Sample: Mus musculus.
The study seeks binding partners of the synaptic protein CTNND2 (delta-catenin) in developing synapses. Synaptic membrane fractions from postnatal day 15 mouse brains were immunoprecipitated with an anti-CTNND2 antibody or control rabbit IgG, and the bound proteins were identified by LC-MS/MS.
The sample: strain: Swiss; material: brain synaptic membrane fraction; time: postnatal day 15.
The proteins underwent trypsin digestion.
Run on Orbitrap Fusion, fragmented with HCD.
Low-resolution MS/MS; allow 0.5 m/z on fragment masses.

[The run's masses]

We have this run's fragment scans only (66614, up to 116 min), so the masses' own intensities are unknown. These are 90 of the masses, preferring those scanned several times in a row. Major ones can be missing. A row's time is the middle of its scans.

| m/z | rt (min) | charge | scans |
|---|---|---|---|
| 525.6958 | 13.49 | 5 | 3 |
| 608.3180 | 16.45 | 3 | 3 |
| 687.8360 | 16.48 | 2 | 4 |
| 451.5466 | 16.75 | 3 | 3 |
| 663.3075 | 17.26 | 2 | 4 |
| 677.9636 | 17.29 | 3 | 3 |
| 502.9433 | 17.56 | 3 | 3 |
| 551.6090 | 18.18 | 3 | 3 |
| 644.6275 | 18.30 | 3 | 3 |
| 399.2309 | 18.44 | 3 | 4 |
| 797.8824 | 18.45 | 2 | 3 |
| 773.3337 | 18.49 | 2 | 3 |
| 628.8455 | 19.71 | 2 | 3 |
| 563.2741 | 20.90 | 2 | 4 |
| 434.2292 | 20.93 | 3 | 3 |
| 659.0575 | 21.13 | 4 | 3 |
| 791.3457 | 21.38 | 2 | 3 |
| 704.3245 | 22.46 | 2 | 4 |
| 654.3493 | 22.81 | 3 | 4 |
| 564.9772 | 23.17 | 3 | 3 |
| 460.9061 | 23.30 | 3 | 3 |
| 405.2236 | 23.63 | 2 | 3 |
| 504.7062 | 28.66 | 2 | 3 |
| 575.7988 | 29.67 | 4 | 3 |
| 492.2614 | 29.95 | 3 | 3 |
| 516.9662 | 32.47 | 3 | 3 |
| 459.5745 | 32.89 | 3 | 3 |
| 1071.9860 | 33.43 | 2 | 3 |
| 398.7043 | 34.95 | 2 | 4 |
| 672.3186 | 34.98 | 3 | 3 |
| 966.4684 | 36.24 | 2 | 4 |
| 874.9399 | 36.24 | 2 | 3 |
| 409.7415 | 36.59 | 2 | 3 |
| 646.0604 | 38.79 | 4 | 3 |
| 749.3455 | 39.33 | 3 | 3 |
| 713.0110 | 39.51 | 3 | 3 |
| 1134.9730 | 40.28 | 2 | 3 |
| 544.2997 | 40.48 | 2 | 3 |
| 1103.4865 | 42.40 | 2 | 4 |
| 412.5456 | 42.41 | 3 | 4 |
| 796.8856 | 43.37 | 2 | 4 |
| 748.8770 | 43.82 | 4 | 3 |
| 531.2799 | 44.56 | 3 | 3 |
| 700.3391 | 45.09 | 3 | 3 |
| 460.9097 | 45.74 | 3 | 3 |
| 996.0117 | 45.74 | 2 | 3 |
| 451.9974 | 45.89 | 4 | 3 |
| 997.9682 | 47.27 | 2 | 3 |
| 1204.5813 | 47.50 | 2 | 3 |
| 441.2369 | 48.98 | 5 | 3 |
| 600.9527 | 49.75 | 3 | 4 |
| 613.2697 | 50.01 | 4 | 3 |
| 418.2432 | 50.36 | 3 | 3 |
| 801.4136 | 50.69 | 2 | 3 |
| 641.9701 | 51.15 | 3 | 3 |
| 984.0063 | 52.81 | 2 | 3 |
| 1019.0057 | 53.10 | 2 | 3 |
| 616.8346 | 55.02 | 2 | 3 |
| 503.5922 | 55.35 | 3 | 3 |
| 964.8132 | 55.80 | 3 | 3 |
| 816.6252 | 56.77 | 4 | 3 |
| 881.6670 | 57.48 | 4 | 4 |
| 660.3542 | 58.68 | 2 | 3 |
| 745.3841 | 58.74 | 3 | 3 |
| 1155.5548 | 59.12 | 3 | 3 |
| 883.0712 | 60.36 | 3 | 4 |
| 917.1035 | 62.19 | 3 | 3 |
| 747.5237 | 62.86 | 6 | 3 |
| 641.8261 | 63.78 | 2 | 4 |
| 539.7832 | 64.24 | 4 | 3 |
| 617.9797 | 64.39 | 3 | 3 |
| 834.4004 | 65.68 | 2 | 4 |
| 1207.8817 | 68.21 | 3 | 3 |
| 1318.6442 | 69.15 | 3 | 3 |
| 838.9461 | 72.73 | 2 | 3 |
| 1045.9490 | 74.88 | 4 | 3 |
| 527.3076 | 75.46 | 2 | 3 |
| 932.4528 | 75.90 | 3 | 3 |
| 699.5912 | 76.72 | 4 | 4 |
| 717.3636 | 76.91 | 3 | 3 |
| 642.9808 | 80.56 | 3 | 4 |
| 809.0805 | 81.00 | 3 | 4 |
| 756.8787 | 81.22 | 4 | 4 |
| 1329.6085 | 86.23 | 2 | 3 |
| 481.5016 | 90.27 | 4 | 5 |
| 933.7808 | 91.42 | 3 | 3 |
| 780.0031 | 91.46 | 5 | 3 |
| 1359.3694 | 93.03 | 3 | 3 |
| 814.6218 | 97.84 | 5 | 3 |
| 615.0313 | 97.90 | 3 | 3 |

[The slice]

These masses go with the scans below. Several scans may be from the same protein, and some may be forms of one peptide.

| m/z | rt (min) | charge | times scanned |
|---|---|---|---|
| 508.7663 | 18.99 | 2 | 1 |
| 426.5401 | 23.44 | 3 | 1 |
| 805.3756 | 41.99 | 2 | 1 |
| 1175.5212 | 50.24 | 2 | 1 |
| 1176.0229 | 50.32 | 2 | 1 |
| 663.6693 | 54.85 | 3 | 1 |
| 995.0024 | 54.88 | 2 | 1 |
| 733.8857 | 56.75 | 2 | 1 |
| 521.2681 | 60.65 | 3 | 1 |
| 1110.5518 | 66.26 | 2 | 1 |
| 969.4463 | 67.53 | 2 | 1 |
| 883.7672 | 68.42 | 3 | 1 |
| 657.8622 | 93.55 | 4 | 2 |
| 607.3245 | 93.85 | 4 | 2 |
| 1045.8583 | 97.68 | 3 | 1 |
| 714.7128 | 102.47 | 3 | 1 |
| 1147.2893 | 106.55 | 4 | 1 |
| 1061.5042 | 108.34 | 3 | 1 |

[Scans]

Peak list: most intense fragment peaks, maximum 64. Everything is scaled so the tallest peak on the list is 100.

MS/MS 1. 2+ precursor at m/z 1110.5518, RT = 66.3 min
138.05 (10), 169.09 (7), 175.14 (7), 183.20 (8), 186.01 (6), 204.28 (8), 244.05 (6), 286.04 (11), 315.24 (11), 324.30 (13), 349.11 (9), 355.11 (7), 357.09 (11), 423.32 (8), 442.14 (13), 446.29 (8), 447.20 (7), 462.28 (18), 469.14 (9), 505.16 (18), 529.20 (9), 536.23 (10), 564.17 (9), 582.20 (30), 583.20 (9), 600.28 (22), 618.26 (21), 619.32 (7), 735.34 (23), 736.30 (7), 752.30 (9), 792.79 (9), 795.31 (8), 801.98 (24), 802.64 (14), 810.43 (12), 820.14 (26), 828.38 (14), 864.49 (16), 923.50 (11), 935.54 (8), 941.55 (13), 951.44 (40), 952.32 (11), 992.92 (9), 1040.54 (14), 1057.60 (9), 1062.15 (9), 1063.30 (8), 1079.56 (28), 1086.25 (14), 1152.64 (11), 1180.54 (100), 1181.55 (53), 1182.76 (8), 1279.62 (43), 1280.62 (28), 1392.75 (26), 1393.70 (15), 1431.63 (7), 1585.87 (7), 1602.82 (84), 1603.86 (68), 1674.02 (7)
Rank 1: LGDSSSAPLLVTQSEGTDLSSR (confidence 99%)
Source protein: A-kinase anchor protein 10, mitochondrial (Akap10, O88845)
Assigned peaks: 175.14 -> y1, 349.11 -> y3, 462.28 -> y4, 735.34 -> y7, 864.49 -> y8, 951.44 -> y9, 1079.56 -> y10, 1180.54 -> y11, 1279.62 -> y12, 1392.75 -> y13, 1602.82 -> y15, 801.98 -> y15²⁺, 1674.02 -> y16, 286.04 -> b3, 618.26 -> b7, 828.38 -> b9, 941.55 -> b10, 1040.54 -> b11, 244.05 -> y2-H2O, 1585.87 -> y15-NH3, 355.11 -> b4-H2O, 442.14 -> b5-H2O, 529.20 -> b6-H2O, 600.28 -> b7-H2O, 810.43 -> b9-H2O, 923.50 -> b10-H2O, 619.32 -> b7 isotope, 736.30 -> y7 isotope, 952.32 -> y9 isotope, 1181.55 -> y11 isotope, 1280.62 -> y12 isotope, 1393.70 -> y13 isotope, 1603.86 -> y15 isotope

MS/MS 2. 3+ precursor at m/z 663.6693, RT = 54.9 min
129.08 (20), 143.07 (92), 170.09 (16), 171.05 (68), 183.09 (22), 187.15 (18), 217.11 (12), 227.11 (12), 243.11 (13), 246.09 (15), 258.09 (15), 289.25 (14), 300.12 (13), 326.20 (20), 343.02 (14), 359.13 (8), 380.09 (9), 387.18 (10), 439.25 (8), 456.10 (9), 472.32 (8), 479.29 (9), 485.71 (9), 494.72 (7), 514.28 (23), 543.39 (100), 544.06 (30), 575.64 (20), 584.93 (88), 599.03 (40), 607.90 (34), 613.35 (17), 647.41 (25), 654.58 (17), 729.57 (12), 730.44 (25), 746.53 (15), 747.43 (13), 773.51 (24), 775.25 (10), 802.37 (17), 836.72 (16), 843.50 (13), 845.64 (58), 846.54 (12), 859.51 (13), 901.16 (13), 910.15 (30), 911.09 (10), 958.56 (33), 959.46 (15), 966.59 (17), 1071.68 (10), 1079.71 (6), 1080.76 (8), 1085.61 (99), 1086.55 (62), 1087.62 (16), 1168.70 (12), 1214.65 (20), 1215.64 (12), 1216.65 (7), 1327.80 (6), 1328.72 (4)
Rank 1: GLESGSMLEPELVKTENR (confidence 99%)
Source protein: Ubiquitin carboxyl-terminal hydrolase 29 (Usp29, Q9ES63)
Assigned peaks: 289.25 -> y2, 647.41 -> y5, 746.53 -> y6, 859.51 -> y7, 494.72 -> y8²⁺, 1085.61 -> y9, 543.39 -> y9²⁺, 1214.65 -> y10, 607.90 -> y10²⁺, 1327.80 -> y11, 773.51 -> y13²⁺, 802.37 -> y14²⁺, 845.64 -> y15²⁺, 910.15 -> y16²⁺, 966.59 -> y17²⁺, 171.05 -> b2, 300.12 -> b3, 387.18 -> b4, 775.25 -> b8, 599.03 -> y10-H2O²⁺, 901.16 -> y16-H2O²⁺, 613.35 -> b12-H2O²⁺, 143.07 -> a2, 1086.55 -> y9 isotope, 1215.64 -> y10 isotope, 1328.72 -> y11 isotope

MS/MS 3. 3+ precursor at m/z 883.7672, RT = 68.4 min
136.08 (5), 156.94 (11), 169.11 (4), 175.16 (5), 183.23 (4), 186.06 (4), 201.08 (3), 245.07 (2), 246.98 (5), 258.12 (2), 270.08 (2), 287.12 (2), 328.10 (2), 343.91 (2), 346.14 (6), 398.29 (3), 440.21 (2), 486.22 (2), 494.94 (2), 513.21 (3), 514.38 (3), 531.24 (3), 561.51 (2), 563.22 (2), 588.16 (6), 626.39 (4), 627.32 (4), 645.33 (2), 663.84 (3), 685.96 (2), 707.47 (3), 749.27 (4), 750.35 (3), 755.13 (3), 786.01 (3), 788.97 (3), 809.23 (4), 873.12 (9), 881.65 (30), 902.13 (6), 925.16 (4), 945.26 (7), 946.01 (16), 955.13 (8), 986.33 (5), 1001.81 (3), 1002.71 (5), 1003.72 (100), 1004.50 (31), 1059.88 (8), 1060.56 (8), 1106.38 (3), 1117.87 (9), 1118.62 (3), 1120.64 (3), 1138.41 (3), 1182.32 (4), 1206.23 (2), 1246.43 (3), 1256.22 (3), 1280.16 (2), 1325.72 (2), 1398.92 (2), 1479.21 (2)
Rank 1: ANTEDLPFPPASSSDSFRNQLVTR (confidence 99%)
Source protein: Phosphatidylserine decarboxylase proenzyme, mitochondrial (Pisd, Q8BSF4)
Assigned peaks: 175.16 -> y1, 1120.64 -> y9, 881.65 -> y16²⁺, 955.13 -> y17²⁺, 1003.72 -> y18²⁺, 1059.88 -> y19²⁺, 1117.87 -> y20²⁺, 1182.32 -> y21²⁺, 186.06 -> b2, 287.12 -> b3, 531.24 -> b5, 156.94 -> y1-H2O, 258.12 -> y2-H2O, 946.01 -> y17-H2O²⁺, 169.11 -> b2-NH3, 270.08 -> b3-NH3, 398.29 -> b4-H2O, 513.21 -> b5-H2O, 626.39 -> b6-H2O

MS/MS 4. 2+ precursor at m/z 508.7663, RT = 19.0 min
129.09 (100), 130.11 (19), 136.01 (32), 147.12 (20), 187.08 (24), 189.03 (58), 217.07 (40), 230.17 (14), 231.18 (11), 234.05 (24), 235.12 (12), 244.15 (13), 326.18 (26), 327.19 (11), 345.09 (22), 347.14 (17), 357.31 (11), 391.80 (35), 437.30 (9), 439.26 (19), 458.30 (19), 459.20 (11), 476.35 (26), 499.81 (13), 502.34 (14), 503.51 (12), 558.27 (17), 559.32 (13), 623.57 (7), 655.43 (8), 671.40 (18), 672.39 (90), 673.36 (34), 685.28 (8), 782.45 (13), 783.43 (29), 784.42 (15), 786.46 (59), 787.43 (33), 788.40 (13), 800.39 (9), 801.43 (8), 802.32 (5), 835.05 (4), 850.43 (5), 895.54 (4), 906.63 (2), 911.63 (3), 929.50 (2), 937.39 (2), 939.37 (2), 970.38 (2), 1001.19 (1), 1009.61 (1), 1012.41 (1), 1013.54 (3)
Rank 1: SEQPVEISK (confidence 99%)
Source protein: Ubiquitin carboxyl-terminal hydrolase 29 (Usp29, Q9ES63)
Assigned peaks: 147.12 -> y1, 234.05 -> y2, 347.14 -> y3, 476.35 -> y4, 672.39 -> y6, 800.39 -> y7, 929.50 -> y8, 217.07 -> b2, 345.09 -> b3, 129.09 -> y1-H2O, 458.30 -> y4-H2O, 558.27 -> y5-NH3, 655.43 -> y6-NH3, 782.45 -> y7-H2O, 391.80 -> y7-H2O²⁺, 189.03 -> a2, 783.43 -> b7 or y7-NH3, 499.81 -> precursor-H2O²⁺, 673.36 -> y6 isotope

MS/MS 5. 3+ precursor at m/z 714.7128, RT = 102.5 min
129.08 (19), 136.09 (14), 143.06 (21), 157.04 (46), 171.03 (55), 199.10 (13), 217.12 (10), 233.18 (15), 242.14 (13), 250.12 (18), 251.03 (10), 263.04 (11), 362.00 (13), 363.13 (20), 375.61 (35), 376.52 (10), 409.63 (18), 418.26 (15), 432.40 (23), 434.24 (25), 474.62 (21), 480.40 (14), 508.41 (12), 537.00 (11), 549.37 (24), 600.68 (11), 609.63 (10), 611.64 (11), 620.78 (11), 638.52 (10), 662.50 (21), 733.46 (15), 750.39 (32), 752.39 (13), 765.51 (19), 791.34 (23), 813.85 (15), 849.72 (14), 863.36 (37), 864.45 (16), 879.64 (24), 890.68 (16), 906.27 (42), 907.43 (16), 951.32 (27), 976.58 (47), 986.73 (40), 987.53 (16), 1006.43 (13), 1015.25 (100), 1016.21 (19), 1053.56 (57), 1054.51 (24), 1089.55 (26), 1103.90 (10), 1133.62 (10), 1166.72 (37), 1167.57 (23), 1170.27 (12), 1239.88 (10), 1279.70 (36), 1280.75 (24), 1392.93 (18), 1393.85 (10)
Rank 1: LGANSGLHIIIFDEIDAICK (confidence 99%)
Source protein: Vesicle-fusing ATPase (Nsf, P46460)
Assigned peaks: 250.12 -> y2, 363.13 -> y3, 434.24 -> y4, 549.37 -> y5, 662.50 -> y6, 791.34 -> y7, 906.27 -> y8, 1053.56 -> y9, 1166.72 -> y10, 1279.70 -> y11, 1392.93 -> y12, 765.51 -> y13²⁺, 951.32 -> y17²⁺, 986.73 -> y18²⁺, 1015.25 -> y19²⁺, 171.03 -> b2, 242.14 -> b3, 750.39 -> b8, 375.61 -> b8²⁺, 863.36 -> b9, 432.40 -> b9²⁺, 976.58 -> b10, 1089.55 -> b11, 890.68 -> b17²⁺, 129.08 -> y1-H2O, 233.18 -> y2-NH3, 733.46 -> b8-NH3, 143.06 -> a2, 864.45 -> b9 isotope, 907.43 -> y8 isotope, 1054.51 -> y9 isotope, 1167.57 -> y10 isotope, 1280.75 -> y11 isotope, 1393.85 -> y12 isotope

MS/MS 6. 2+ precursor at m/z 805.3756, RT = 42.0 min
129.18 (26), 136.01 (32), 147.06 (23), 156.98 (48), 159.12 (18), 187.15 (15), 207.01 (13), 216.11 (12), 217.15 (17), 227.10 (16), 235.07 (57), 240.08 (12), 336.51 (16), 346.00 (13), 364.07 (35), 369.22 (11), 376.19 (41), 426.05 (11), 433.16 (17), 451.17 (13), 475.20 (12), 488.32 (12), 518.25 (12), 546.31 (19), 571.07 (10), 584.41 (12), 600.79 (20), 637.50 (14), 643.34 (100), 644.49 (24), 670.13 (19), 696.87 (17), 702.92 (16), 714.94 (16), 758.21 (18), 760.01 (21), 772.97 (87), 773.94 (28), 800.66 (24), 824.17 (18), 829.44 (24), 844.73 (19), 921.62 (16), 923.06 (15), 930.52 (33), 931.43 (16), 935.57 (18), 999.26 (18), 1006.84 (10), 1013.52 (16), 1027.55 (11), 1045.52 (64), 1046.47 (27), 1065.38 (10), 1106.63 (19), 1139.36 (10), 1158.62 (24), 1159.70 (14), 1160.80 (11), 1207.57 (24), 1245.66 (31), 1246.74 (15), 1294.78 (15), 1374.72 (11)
Rank 1: none found

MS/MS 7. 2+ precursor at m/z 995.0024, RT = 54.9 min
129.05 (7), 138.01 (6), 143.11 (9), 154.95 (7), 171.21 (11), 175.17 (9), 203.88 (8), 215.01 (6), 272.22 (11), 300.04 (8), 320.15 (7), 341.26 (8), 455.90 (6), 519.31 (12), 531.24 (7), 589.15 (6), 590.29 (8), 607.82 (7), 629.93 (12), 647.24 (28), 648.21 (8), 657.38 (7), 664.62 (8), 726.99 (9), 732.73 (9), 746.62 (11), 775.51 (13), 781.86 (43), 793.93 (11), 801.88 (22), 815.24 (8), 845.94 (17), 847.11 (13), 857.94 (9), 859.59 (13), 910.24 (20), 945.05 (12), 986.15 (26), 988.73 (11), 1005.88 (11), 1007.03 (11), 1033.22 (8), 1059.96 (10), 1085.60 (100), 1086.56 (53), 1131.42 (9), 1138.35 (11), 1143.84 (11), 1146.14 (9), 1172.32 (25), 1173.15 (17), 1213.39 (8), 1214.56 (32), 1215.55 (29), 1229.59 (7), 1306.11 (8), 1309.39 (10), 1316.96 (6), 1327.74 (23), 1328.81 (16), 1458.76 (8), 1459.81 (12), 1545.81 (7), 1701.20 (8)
The same neutral mass as scan 2, in a different charge state and at about the same time. Recurring here: that scan's y6, y7, y9, y10, y10²⁺, y11, y14²⁺ and y16²⁺.
Rank 1: GLESGSMLEPELVKTENR (confidence 99%)
Source protein: Ubiquitin carboxyl-terminal hydrolase 29 (Usp29, Q9ES63)
Assigned peaks: 175.17 -> y1, 519.31 -> y4, 647.24 -> y5, 746.62 -> y6, 859.59 -> y7, 988.73 -> y8, 1085.60 -> y9, 1214.56 -> y10, 607.82 -> y10²⁺, 1327.74 -> y11, 664.62 -> y11²⁺, 1458.76 -> y12, 1545.81 -> y13, 801.88 -> y14²⁺, 910.24 -> y16²⁺, 171.21 -> b2, 300.04 -> b3, 531.24 -> b6, 775.51 -> b8, 143.11 -> a2, 272.22 -> a3 or y2-NH3, 986.15 -> precursor-H2O²⁺, 648.21 -> y5 isotope, 1086.56 -> y9 isotope, 1215.55 -> y10 isotope, 1328.81 -> y11 isotope

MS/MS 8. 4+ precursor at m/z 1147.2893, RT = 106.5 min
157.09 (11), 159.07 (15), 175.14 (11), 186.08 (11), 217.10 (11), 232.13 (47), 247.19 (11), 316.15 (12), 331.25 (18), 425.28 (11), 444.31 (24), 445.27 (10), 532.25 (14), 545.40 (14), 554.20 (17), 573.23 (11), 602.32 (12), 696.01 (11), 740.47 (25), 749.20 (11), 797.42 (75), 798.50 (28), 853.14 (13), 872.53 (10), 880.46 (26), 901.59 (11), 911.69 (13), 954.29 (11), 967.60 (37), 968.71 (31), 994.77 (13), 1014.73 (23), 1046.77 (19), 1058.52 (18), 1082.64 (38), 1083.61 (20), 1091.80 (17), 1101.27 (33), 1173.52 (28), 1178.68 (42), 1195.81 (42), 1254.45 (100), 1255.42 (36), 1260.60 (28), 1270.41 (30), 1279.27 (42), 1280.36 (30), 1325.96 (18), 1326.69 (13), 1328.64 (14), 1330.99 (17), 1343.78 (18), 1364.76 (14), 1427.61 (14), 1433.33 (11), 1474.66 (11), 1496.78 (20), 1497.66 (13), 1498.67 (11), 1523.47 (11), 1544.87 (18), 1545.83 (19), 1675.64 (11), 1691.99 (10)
Rank 1: GLATFCLDKEALKDEYDDLSDLTPAQQETLSDWDSQFTFK picked at isotope +2 (confidence 90%)
Source protein: Membrane-associated progesterone receptor component 1 (Pgrmc1, O55022)
Assigned peaks: 872.53 -> y7, 1058.52 -> y8, 1173.52 -> y9, 1260.60 -> y10, 1474.66 -> y12, 1178.68 -> y20²⁺, 696.01 -> b13²⁺, 1427.61 -> b26²⁺, 994.77 -> b27³⁺, 1014.73 -> b18²⁺ or y17²⁺, 1279.27 -> y22²⁺ or b23²⁺, 159.07 -> immonium W

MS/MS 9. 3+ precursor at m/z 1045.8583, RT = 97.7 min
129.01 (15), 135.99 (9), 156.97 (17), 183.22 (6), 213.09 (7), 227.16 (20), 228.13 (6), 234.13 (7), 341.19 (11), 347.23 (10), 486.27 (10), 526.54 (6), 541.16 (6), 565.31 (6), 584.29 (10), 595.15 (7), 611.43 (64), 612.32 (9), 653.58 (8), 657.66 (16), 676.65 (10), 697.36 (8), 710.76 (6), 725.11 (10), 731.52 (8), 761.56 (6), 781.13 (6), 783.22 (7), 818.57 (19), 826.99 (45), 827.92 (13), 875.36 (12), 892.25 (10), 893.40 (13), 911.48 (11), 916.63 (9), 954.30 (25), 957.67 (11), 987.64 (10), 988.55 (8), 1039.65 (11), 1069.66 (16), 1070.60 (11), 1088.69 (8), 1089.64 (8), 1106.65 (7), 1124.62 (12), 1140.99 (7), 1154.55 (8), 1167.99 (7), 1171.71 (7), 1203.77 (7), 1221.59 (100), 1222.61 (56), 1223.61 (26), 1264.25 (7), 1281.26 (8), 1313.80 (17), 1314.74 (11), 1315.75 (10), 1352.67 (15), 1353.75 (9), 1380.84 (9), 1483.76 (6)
Rank 1: KLPFPLANTSPDVSQGMMPGIFNQSMLSK (confidence 90%)
Source protein: Ubiquitin carboxyl-terminal hydrolase 29 (Usp29, Q9ES63)
Assigned peaks: 234.13 -> y2, 347.23 -> y3, 1124.62 -> y10, 1221.59 -> y11, 611.43 -> y11²⁺, 1352.67 -> y12, 1483.76 -> y13, 486.27 -> b4, 1069.66 -> b10, 584.29 -> b11²⁺, 1380.84 -> b13, 826.99 -> b16²⁺, 892.25 -> b17²⁺, 129.01 -> y1-H2O, 1106.65 -> y10-H2O, 1070.60 -> b10 isotope, 1222.61 -> y11 isotope, 1353.75 -> y12 isotope

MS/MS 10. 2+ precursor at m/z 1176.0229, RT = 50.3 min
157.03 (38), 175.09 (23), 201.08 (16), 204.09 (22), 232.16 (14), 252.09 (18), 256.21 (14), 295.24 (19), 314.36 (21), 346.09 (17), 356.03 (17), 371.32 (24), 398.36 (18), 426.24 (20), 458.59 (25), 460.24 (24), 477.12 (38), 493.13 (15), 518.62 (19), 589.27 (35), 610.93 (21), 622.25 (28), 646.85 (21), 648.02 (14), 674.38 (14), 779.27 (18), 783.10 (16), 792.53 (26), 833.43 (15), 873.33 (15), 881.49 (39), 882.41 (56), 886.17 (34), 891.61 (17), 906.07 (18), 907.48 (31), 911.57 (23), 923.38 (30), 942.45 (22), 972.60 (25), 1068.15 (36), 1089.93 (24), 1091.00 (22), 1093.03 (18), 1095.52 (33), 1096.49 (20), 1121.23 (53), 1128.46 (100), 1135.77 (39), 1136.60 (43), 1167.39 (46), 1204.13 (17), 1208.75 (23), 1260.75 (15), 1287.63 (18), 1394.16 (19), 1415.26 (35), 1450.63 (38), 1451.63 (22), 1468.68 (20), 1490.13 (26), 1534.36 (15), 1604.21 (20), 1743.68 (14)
Rank 1: MSLQEPSQGGPASSSNSLDMNGR picked at isotope +1 (confidence 90%)
Source protein: Calcium/calmodulin-dependent protein kinase kinase 2 (Camkk2, Q8C078)
Assigned peaks: 175.09 -> y1, 232.16 -> y2, 346.09 -> y3, 477.12 -> y4, 792.53 -> y7, 1167.39 -> y11, 881.49 -> y18²⁺, 460.24 -> b4, 589.27 -> b5, 157.03 -> y1-H2O, 610.93 -> y12-H2O²⁺, 1743.68 -> y18-H2O, 201.08 -> b2-H2O, 1095.52 -> b11-NH3, 873.33 -> a8, 1096.49 -> b11-NH3 isotope

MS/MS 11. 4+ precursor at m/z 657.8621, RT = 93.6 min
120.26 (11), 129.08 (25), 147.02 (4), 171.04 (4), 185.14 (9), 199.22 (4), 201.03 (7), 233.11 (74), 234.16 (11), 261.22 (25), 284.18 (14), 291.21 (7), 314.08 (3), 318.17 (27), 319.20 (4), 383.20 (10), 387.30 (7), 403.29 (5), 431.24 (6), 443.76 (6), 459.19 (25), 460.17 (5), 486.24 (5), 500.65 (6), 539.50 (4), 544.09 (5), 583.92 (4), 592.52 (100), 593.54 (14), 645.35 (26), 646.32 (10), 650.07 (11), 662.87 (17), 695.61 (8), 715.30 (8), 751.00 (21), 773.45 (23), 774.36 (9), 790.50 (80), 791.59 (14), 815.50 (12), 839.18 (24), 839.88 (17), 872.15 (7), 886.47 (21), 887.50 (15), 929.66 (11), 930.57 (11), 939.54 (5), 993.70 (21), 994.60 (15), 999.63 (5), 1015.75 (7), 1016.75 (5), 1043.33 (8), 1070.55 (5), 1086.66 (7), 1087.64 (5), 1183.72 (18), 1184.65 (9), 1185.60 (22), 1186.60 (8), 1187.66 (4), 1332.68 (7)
Rank 1: LFGLLVKDIEAMDPSILKGEPASGK (confidence 99%)
Source protein: Vesicle-fusing ATPase (Nsf, P46460)
Assigned peaks: 147.02 -> y1, 291.21 -> y3, 459.19 -> y5, 645.35 -> y7, 773.45 -> y8, 387.30 -> y8²⁺, 886.47 -> y9, 1086.66 -> y11, 1183.72 -> y12, 592.52 -> y12²⁺, 650.07 -> y13²⁺, 715.30 -> y14²⁺, 751.00 -> y15²⁺, 929.66 -> y18²⁺, 993.70 -> y19²⁺, 662.87 -> y19³⁺, 1043.33 -> y20²⁺, 790.50 -> y23³⁺, 839.18 -> y24³⁺, 261.22 -> b2, 318.17 -> b3, 431.24 -> b4, 129.08 -> y1-H2O, 233.11 -> a2, 403.29 -> a4, 815.50 -> y16²⁺ or b15²⁺, 460.17 -> y5 isotope, 646.32 -> y7 isotope, 774.36 -> y8 isotope, 887.50 -> y9 isotope, 1087.64 -> y11 isotope

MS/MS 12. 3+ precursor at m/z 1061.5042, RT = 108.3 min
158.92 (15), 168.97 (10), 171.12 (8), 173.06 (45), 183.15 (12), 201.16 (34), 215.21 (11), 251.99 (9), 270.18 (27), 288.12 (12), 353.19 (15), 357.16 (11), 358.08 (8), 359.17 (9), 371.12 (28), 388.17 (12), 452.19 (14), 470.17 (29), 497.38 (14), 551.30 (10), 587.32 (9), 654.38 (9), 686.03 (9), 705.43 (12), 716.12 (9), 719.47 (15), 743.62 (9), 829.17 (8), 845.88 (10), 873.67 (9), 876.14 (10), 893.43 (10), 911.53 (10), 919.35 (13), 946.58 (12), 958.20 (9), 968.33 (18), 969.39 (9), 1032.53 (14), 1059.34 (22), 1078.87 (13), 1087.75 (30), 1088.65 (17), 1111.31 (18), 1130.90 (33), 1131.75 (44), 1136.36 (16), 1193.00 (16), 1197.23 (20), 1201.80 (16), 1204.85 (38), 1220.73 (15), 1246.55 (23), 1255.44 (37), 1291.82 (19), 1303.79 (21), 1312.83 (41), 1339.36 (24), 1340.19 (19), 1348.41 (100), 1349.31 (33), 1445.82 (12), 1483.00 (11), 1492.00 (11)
Rank 1: SISTVADTFSGNEQNDAHEFLSLCLDQLK (confidence 99%)
Source protein: Ubiquitin carboxyl-terminal hydrolase 29 (Usp29, Q9ES63)
Assigned peaks: 388.17 -> y3, 919.35 -> y8, 1032.53 -> y9, 1445.82 -> y12, 873.67 -> y15²⁺, 1059.34 -> y18²⁺, 1087.75 -> y19²⁺, 1130.90 -> y20²⁺, 1204.85 -> y21²⁺, 1255.44 -> y22²⁺, 1312.83 -> y23²⁺, 1348.41 -> y24²⁺, 1492.00 -> y27²⁺, 201.16 -> b2, 288.12 -> b3, 1303.79 -> y23-H2O²⁺, 183.15 -> b2-H2O, 270.18 -> b3-H2O, 470.17 -> b5-H2O, 173.06 -> a2, 371.12 -> b4-H2O or y3-NH3, 719.47 -> y6 or b14²⁺

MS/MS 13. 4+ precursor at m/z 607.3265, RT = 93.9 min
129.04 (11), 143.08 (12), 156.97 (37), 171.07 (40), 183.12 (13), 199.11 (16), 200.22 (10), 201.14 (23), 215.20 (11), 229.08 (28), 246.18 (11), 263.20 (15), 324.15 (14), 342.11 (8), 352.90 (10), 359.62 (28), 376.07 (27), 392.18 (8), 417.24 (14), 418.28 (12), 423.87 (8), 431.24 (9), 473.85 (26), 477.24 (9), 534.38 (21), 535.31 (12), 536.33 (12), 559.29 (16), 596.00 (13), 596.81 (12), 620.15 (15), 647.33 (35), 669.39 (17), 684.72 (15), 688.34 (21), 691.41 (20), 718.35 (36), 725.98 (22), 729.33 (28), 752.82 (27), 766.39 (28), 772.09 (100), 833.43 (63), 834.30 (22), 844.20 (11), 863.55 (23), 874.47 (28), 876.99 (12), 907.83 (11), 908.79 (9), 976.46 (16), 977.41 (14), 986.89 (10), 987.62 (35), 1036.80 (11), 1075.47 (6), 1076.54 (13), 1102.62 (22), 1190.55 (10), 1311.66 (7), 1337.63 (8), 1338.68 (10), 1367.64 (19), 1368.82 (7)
Compared with scan 5, the neutral mass is about 284.16 Da heavier. Shared peaks include scan 5's b2, b9 and b10. Shifted by that mass: scan 5's y2 to 534.38 (y4 here), y3 to 647.33 (y5 here), y4 to 718.35 (y6 here), y5 to 833.43 (y7 here), y7 to 1075.47 (y9 here).
Rank 1: LGANSGLHIIIFDEIDAICKQR (confidence 99%)
Source protein: Vesicle-fusing ATPase (Nsf, P46460)
Assigned peaks: 431.24 -> y3, 534.38 -> y4, 647.33 -> y5, 324.15 -> y5²⁺, 718.35 -> y6, 833.43 -> y7, 417.24 -> y7²⁺, 473.85 -> y8²⁺, 1075.47 -> y9, 1190.55 -> y10, 596.00 -> y10²⁺, 1337.63 -> y11, 669.39 -> y11²⁺, 725.98 -> y12²⁺, 907.83 -> y15²⁺, 729.33 -> y19³⁺, 752.82 -> y20³⁺, 772.09 -> y21³⁺, 171.07 -> b2, 863.55 -> b9, 976.46 -> b10, 156.97 -> y1-H2O, 143.08 -> a2, 834.30 -> y7 isotope

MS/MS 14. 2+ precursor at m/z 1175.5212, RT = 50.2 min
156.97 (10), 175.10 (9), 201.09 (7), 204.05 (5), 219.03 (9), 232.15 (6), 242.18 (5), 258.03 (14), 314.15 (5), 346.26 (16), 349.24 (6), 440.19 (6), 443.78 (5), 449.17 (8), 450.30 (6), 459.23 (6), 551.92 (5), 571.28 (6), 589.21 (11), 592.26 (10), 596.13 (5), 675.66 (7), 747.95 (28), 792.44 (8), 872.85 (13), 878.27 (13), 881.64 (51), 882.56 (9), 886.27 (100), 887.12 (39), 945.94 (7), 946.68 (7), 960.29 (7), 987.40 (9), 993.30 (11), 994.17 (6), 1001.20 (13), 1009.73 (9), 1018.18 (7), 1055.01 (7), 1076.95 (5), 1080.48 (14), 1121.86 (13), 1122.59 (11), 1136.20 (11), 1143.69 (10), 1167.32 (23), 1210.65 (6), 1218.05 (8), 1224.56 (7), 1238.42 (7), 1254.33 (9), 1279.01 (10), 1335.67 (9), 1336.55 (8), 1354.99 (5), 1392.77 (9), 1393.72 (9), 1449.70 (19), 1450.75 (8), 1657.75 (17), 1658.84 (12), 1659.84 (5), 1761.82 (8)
Rank 1: MSLQEPSQGGPASSSNSLDMNGR (confidence 99%)
Source protein: Calcium/calmodulin-dependent protein kinase kinase 2 (Camkk2, Q8C078)
Assigned peaks: 175.10 -> y1, 232.15 -> y2, 346.26 -> y3, 592.26 -> y5, 792.44 -> y7, 993.30 -> y9, 1080.48 -> y10, 1238.42 -> y12, 1335.67 -> y13, 1392.77 -> y14, 1449.70 -> y15, 1761.82 -> y18, 881.64 -> y18²⁺, 945.94 -> y19²⁺, 219.03 -> b2, 589.21 -> b5, 156.97 -> y1-H2O, 459.23 -> y4-H2O, 1001.20 -> y20-H2O²⁺, 201.09 -> b2-H2O, 314.15 -> b3-H2O, 571.28 -> b5-H2O, 987.40 -> a10, 994.17 -> y9 isotope, 1336.55 -> y13 isotope, 1393.72 -> y14 isotope, 1450.75 -> y15 isotope

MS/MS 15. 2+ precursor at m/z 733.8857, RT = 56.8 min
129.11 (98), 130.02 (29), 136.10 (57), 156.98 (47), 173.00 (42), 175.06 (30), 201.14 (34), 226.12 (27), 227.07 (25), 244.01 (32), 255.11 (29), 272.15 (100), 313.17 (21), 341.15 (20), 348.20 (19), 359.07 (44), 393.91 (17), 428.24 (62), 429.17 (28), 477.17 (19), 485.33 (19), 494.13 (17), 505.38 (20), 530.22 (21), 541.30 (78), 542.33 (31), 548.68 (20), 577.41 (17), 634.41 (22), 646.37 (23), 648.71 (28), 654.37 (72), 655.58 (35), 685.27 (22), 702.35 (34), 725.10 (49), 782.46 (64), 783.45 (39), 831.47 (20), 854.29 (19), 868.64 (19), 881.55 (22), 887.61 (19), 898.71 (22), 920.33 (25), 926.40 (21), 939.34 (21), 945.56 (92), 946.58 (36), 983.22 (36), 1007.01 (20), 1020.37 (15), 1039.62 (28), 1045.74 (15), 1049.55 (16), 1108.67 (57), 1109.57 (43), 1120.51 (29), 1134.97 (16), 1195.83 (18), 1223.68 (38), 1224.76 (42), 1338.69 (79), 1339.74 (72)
Rank 1: QDLALQDAAHKTR (confidence 90%)
Source protein: Disrupted in schizophrenia 1 homolog (Disc1, Q811T9)
Assigned peaks: 175.06 -> y1, 1039.62 -> y9, 1223.68 -> y11, 1338.69 -> y12, 244.01 -> b2, 428.24 -> b4, 226.12 -> b2-H2O, 541.30 -> y4 or b5, 926.40 -> b9 or y8, 725.10 -> precursor-H2O²⁺, 1339.74 -> y12 isotope

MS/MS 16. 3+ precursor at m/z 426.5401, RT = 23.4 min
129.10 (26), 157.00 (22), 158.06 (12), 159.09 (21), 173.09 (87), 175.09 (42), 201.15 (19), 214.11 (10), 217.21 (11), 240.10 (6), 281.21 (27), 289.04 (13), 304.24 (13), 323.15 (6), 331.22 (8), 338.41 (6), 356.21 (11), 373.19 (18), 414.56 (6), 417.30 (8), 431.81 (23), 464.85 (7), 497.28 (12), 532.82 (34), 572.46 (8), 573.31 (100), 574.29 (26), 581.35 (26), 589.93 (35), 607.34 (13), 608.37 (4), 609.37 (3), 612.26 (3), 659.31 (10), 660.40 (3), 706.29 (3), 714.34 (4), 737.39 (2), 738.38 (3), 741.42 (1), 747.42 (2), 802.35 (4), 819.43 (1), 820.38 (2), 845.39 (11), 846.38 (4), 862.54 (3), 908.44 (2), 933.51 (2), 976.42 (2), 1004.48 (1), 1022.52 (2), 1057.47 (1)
Rank 1: VNAMWDTERR (confidence 99%)
Source protein: Ubiquitin carboxyl-terminal hydrolase 29 (Usp29, Q9ES63)
Assigned peaks: 175.09 -> y1, 331.22 -> y2, 281.21 -> y4²⁺, 862.54 -> y6, 431.81 -> y6²⁺, 497.28 -> y7²⁺, 532.82 -> y8²⁺, 589.93 -> y9²⁺, 214.11 -> b2, 659.31 -> y5-NH3, 845.39 -> y6-NH3, 976.42 -> y7-NH3, 159.09 -> immonium W, 660.40 -> y5-NH3 isotope, 846.38 -> y6-NH3 isotope

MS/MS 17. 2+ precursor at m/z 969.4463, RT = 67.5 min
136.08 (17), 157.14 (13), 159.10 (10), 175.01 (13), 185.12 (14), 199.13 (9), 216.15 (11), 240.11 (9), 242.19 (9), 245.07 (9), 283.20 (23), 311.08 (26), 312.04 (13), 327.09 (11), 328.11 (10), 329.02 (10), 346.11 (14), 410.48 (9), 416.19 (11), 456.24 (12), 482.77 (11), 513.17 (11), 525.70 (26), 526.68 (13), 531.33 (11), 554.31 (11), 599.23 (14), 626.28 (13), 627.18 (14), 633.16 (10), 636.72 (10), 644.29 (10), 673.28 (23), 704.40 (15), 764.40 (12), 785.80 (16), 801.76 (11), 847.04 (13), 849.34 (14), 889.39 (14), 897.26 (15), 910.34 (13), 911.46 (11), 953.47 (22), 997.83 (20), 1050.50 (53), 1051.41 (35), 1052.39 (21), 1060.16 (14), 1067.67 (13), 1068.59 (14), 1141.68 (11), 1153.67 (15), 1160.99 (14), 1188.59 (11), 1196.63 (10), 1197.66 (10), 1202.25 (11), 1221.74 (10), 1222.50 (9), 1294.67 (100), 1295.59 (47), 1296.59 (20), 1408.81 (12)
Rank 1: ANTEDLPFPPASSSDSFR (confidence 90%)
Source protein: Phosphatidylserine decarboxylase proenzyme, mitochondrial (Pisd, Q8BSF4)
Assigned peaks: 953.47 -> y9, 1050.50 -> y10, 1197.66 -> y11, 1294.67 -> y12, 704.40 -> y13²⁺, 416.19 -> b4, 531.33 -> b5, 644.29 -> b6, 1153.67 -> b11, 157.14 -> y1-H2O, 513.17 -> b5-H2O, 626.28 -> b6-H2O, 1051.41 -> y10 isotope, 1295.59 -> y12 isotope

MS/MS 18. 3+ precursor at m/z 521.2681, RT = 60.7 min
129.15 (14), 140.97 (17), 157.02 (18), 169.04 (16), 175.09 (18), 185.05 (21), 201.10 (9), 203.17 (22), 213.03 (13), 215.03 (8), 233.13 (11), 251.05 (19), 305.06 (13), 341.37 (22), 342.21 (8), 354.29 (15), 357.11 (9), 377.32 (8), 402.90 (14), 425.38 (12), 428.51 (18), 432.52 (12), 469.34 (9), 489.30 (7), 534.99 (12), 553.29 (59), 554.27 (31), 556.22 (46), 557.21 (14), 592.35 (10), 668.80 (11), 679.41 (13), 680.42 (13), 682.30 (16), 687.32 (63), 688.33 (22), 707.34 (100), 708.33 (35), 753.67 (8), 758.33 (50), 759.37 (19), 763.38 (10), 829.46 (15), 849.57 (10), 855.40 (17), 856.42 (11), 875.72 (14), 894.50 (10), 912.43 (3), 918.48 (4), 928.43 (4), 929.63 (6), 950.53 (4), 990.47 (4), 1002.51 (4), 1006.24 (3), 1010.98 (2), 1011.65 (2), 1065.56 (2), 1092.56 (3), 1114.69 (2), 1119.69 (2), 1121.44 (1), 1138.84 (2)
Rank 1: ALRPDPGPAMSFFR (confidence 99%)
Source protein: A-kinase anchor protein 10, mitochondrial (Akap10, O88845)
Assigned peaks: 175.09 -> y1, 469.34 -> y3, 556.22 -> y4, 687.32 -> y5, 758.33 -> y6, 855.40 -> y7, 428.51 -> y7²⁺, 912.43 -> y8, 185.05 -> b2, 553.29 -> b5, 707.34 -> b7, 354.29 -> b7²⁺, 402.90 -> b8²⁺, 680.42 -> y12-H2O²⁺, 1065.56 -> a11, 157.02 -> a2 or y1-H2O, 557.21 -> y4 isotope, 688.33 -> y5 isotope, 708.33 -> b7 isotope, 759.37 -> y6 isotope, 856.42 -> y7 isotope

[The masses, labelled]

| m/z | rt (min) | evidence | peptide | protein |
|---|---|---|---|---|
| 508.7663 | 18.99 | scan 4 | SEQPVEISK | Usp29 |
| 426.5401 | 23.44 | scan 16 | VNAMWDTERR | Usp29 |
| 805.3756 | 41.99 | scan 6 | not assigned | - |
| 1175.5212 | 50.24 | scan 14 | MSLQEPSQGGPASSSNSLDMNGR | Camkk2 |
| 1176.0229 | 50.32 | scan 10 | MSLQEPSQGGPASSSNSLDMNGR picked at isotope +1 | Camkk2 |
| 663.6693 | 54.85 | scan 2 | GLESGSMLEPELVKTENR | Usp29 |
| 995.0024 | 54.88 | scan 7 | GLESGSMLEPELVKTENR | Usp29 |
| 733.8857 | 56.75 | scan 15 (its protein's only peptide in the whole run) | QDLALQDAAHKTR | Disc1 (rests on one peptide) |
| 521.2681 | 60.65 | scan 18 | ALRPDPGPAMSFFR | Akap10 |
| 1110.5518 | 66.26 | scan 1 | LGDSSSAPLLVTQSEGTDLSSR | Akap10 |
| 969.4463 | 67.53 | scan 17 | ANTEDLPFPPASSSDSFR | Pisd |
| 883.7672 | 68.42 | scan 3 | ANTEDLPFPPASSSDSFRNQLVTR | Pisd |
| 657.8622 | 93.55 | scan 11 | LFGLLVKDIEAMDPSILKGEPASGK | Nsf |
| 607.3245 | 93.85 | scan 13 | LGANSGLHIIIFDEIDAICKQR | Nsf |
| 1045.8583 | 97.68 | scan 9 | KLPFPLANTSPDVSQGMMPGIFNQSMLSK | Usp29 |
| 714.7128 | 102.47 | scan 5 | LGANSGLHIIIFDEIDAICK | Nsf |
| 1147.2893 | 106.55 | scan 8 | GLATFCLDKEALKDEYDDLSDLTPAQQETLSDWDSQFTFK picked at isotope +2 | Pgrmc1 |
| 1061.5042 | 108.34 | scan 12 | SISTVADTFSGNEQNDAHEFLSLCLDQLK | Usp29 |

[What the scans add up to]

- Scans 1 and 18: 2 peptides of A-kinase anchor protein 10, mitochondrial (Akap10, O88845). These scans cover residues 14-27 and 207-228 of its 662 residues.
- Scans 2, 4, 7, 9, 12 and 16: 5 peptides of Ubiquitin carboxyl-terminal hydrolase 29 (Usp29, Q9ES63). These scans cover residues 361-389, 395-404, 521-529, 542-570 and 612-629 of its 869 residues.
- Scans 3 and 17: 2 peptides of Phosphatidylserine decarboxylase proenzyme, mitochondrial (Pisd, Q8BSF4). These scans cover residues 220-243 of its 406 residues.
- Scans 5, 11 and 13: 3 peptides of Vesicle-fusing ATPase (Nsf, P46460). These scans cover residues 144-168 and 316-337 of its 744 residues.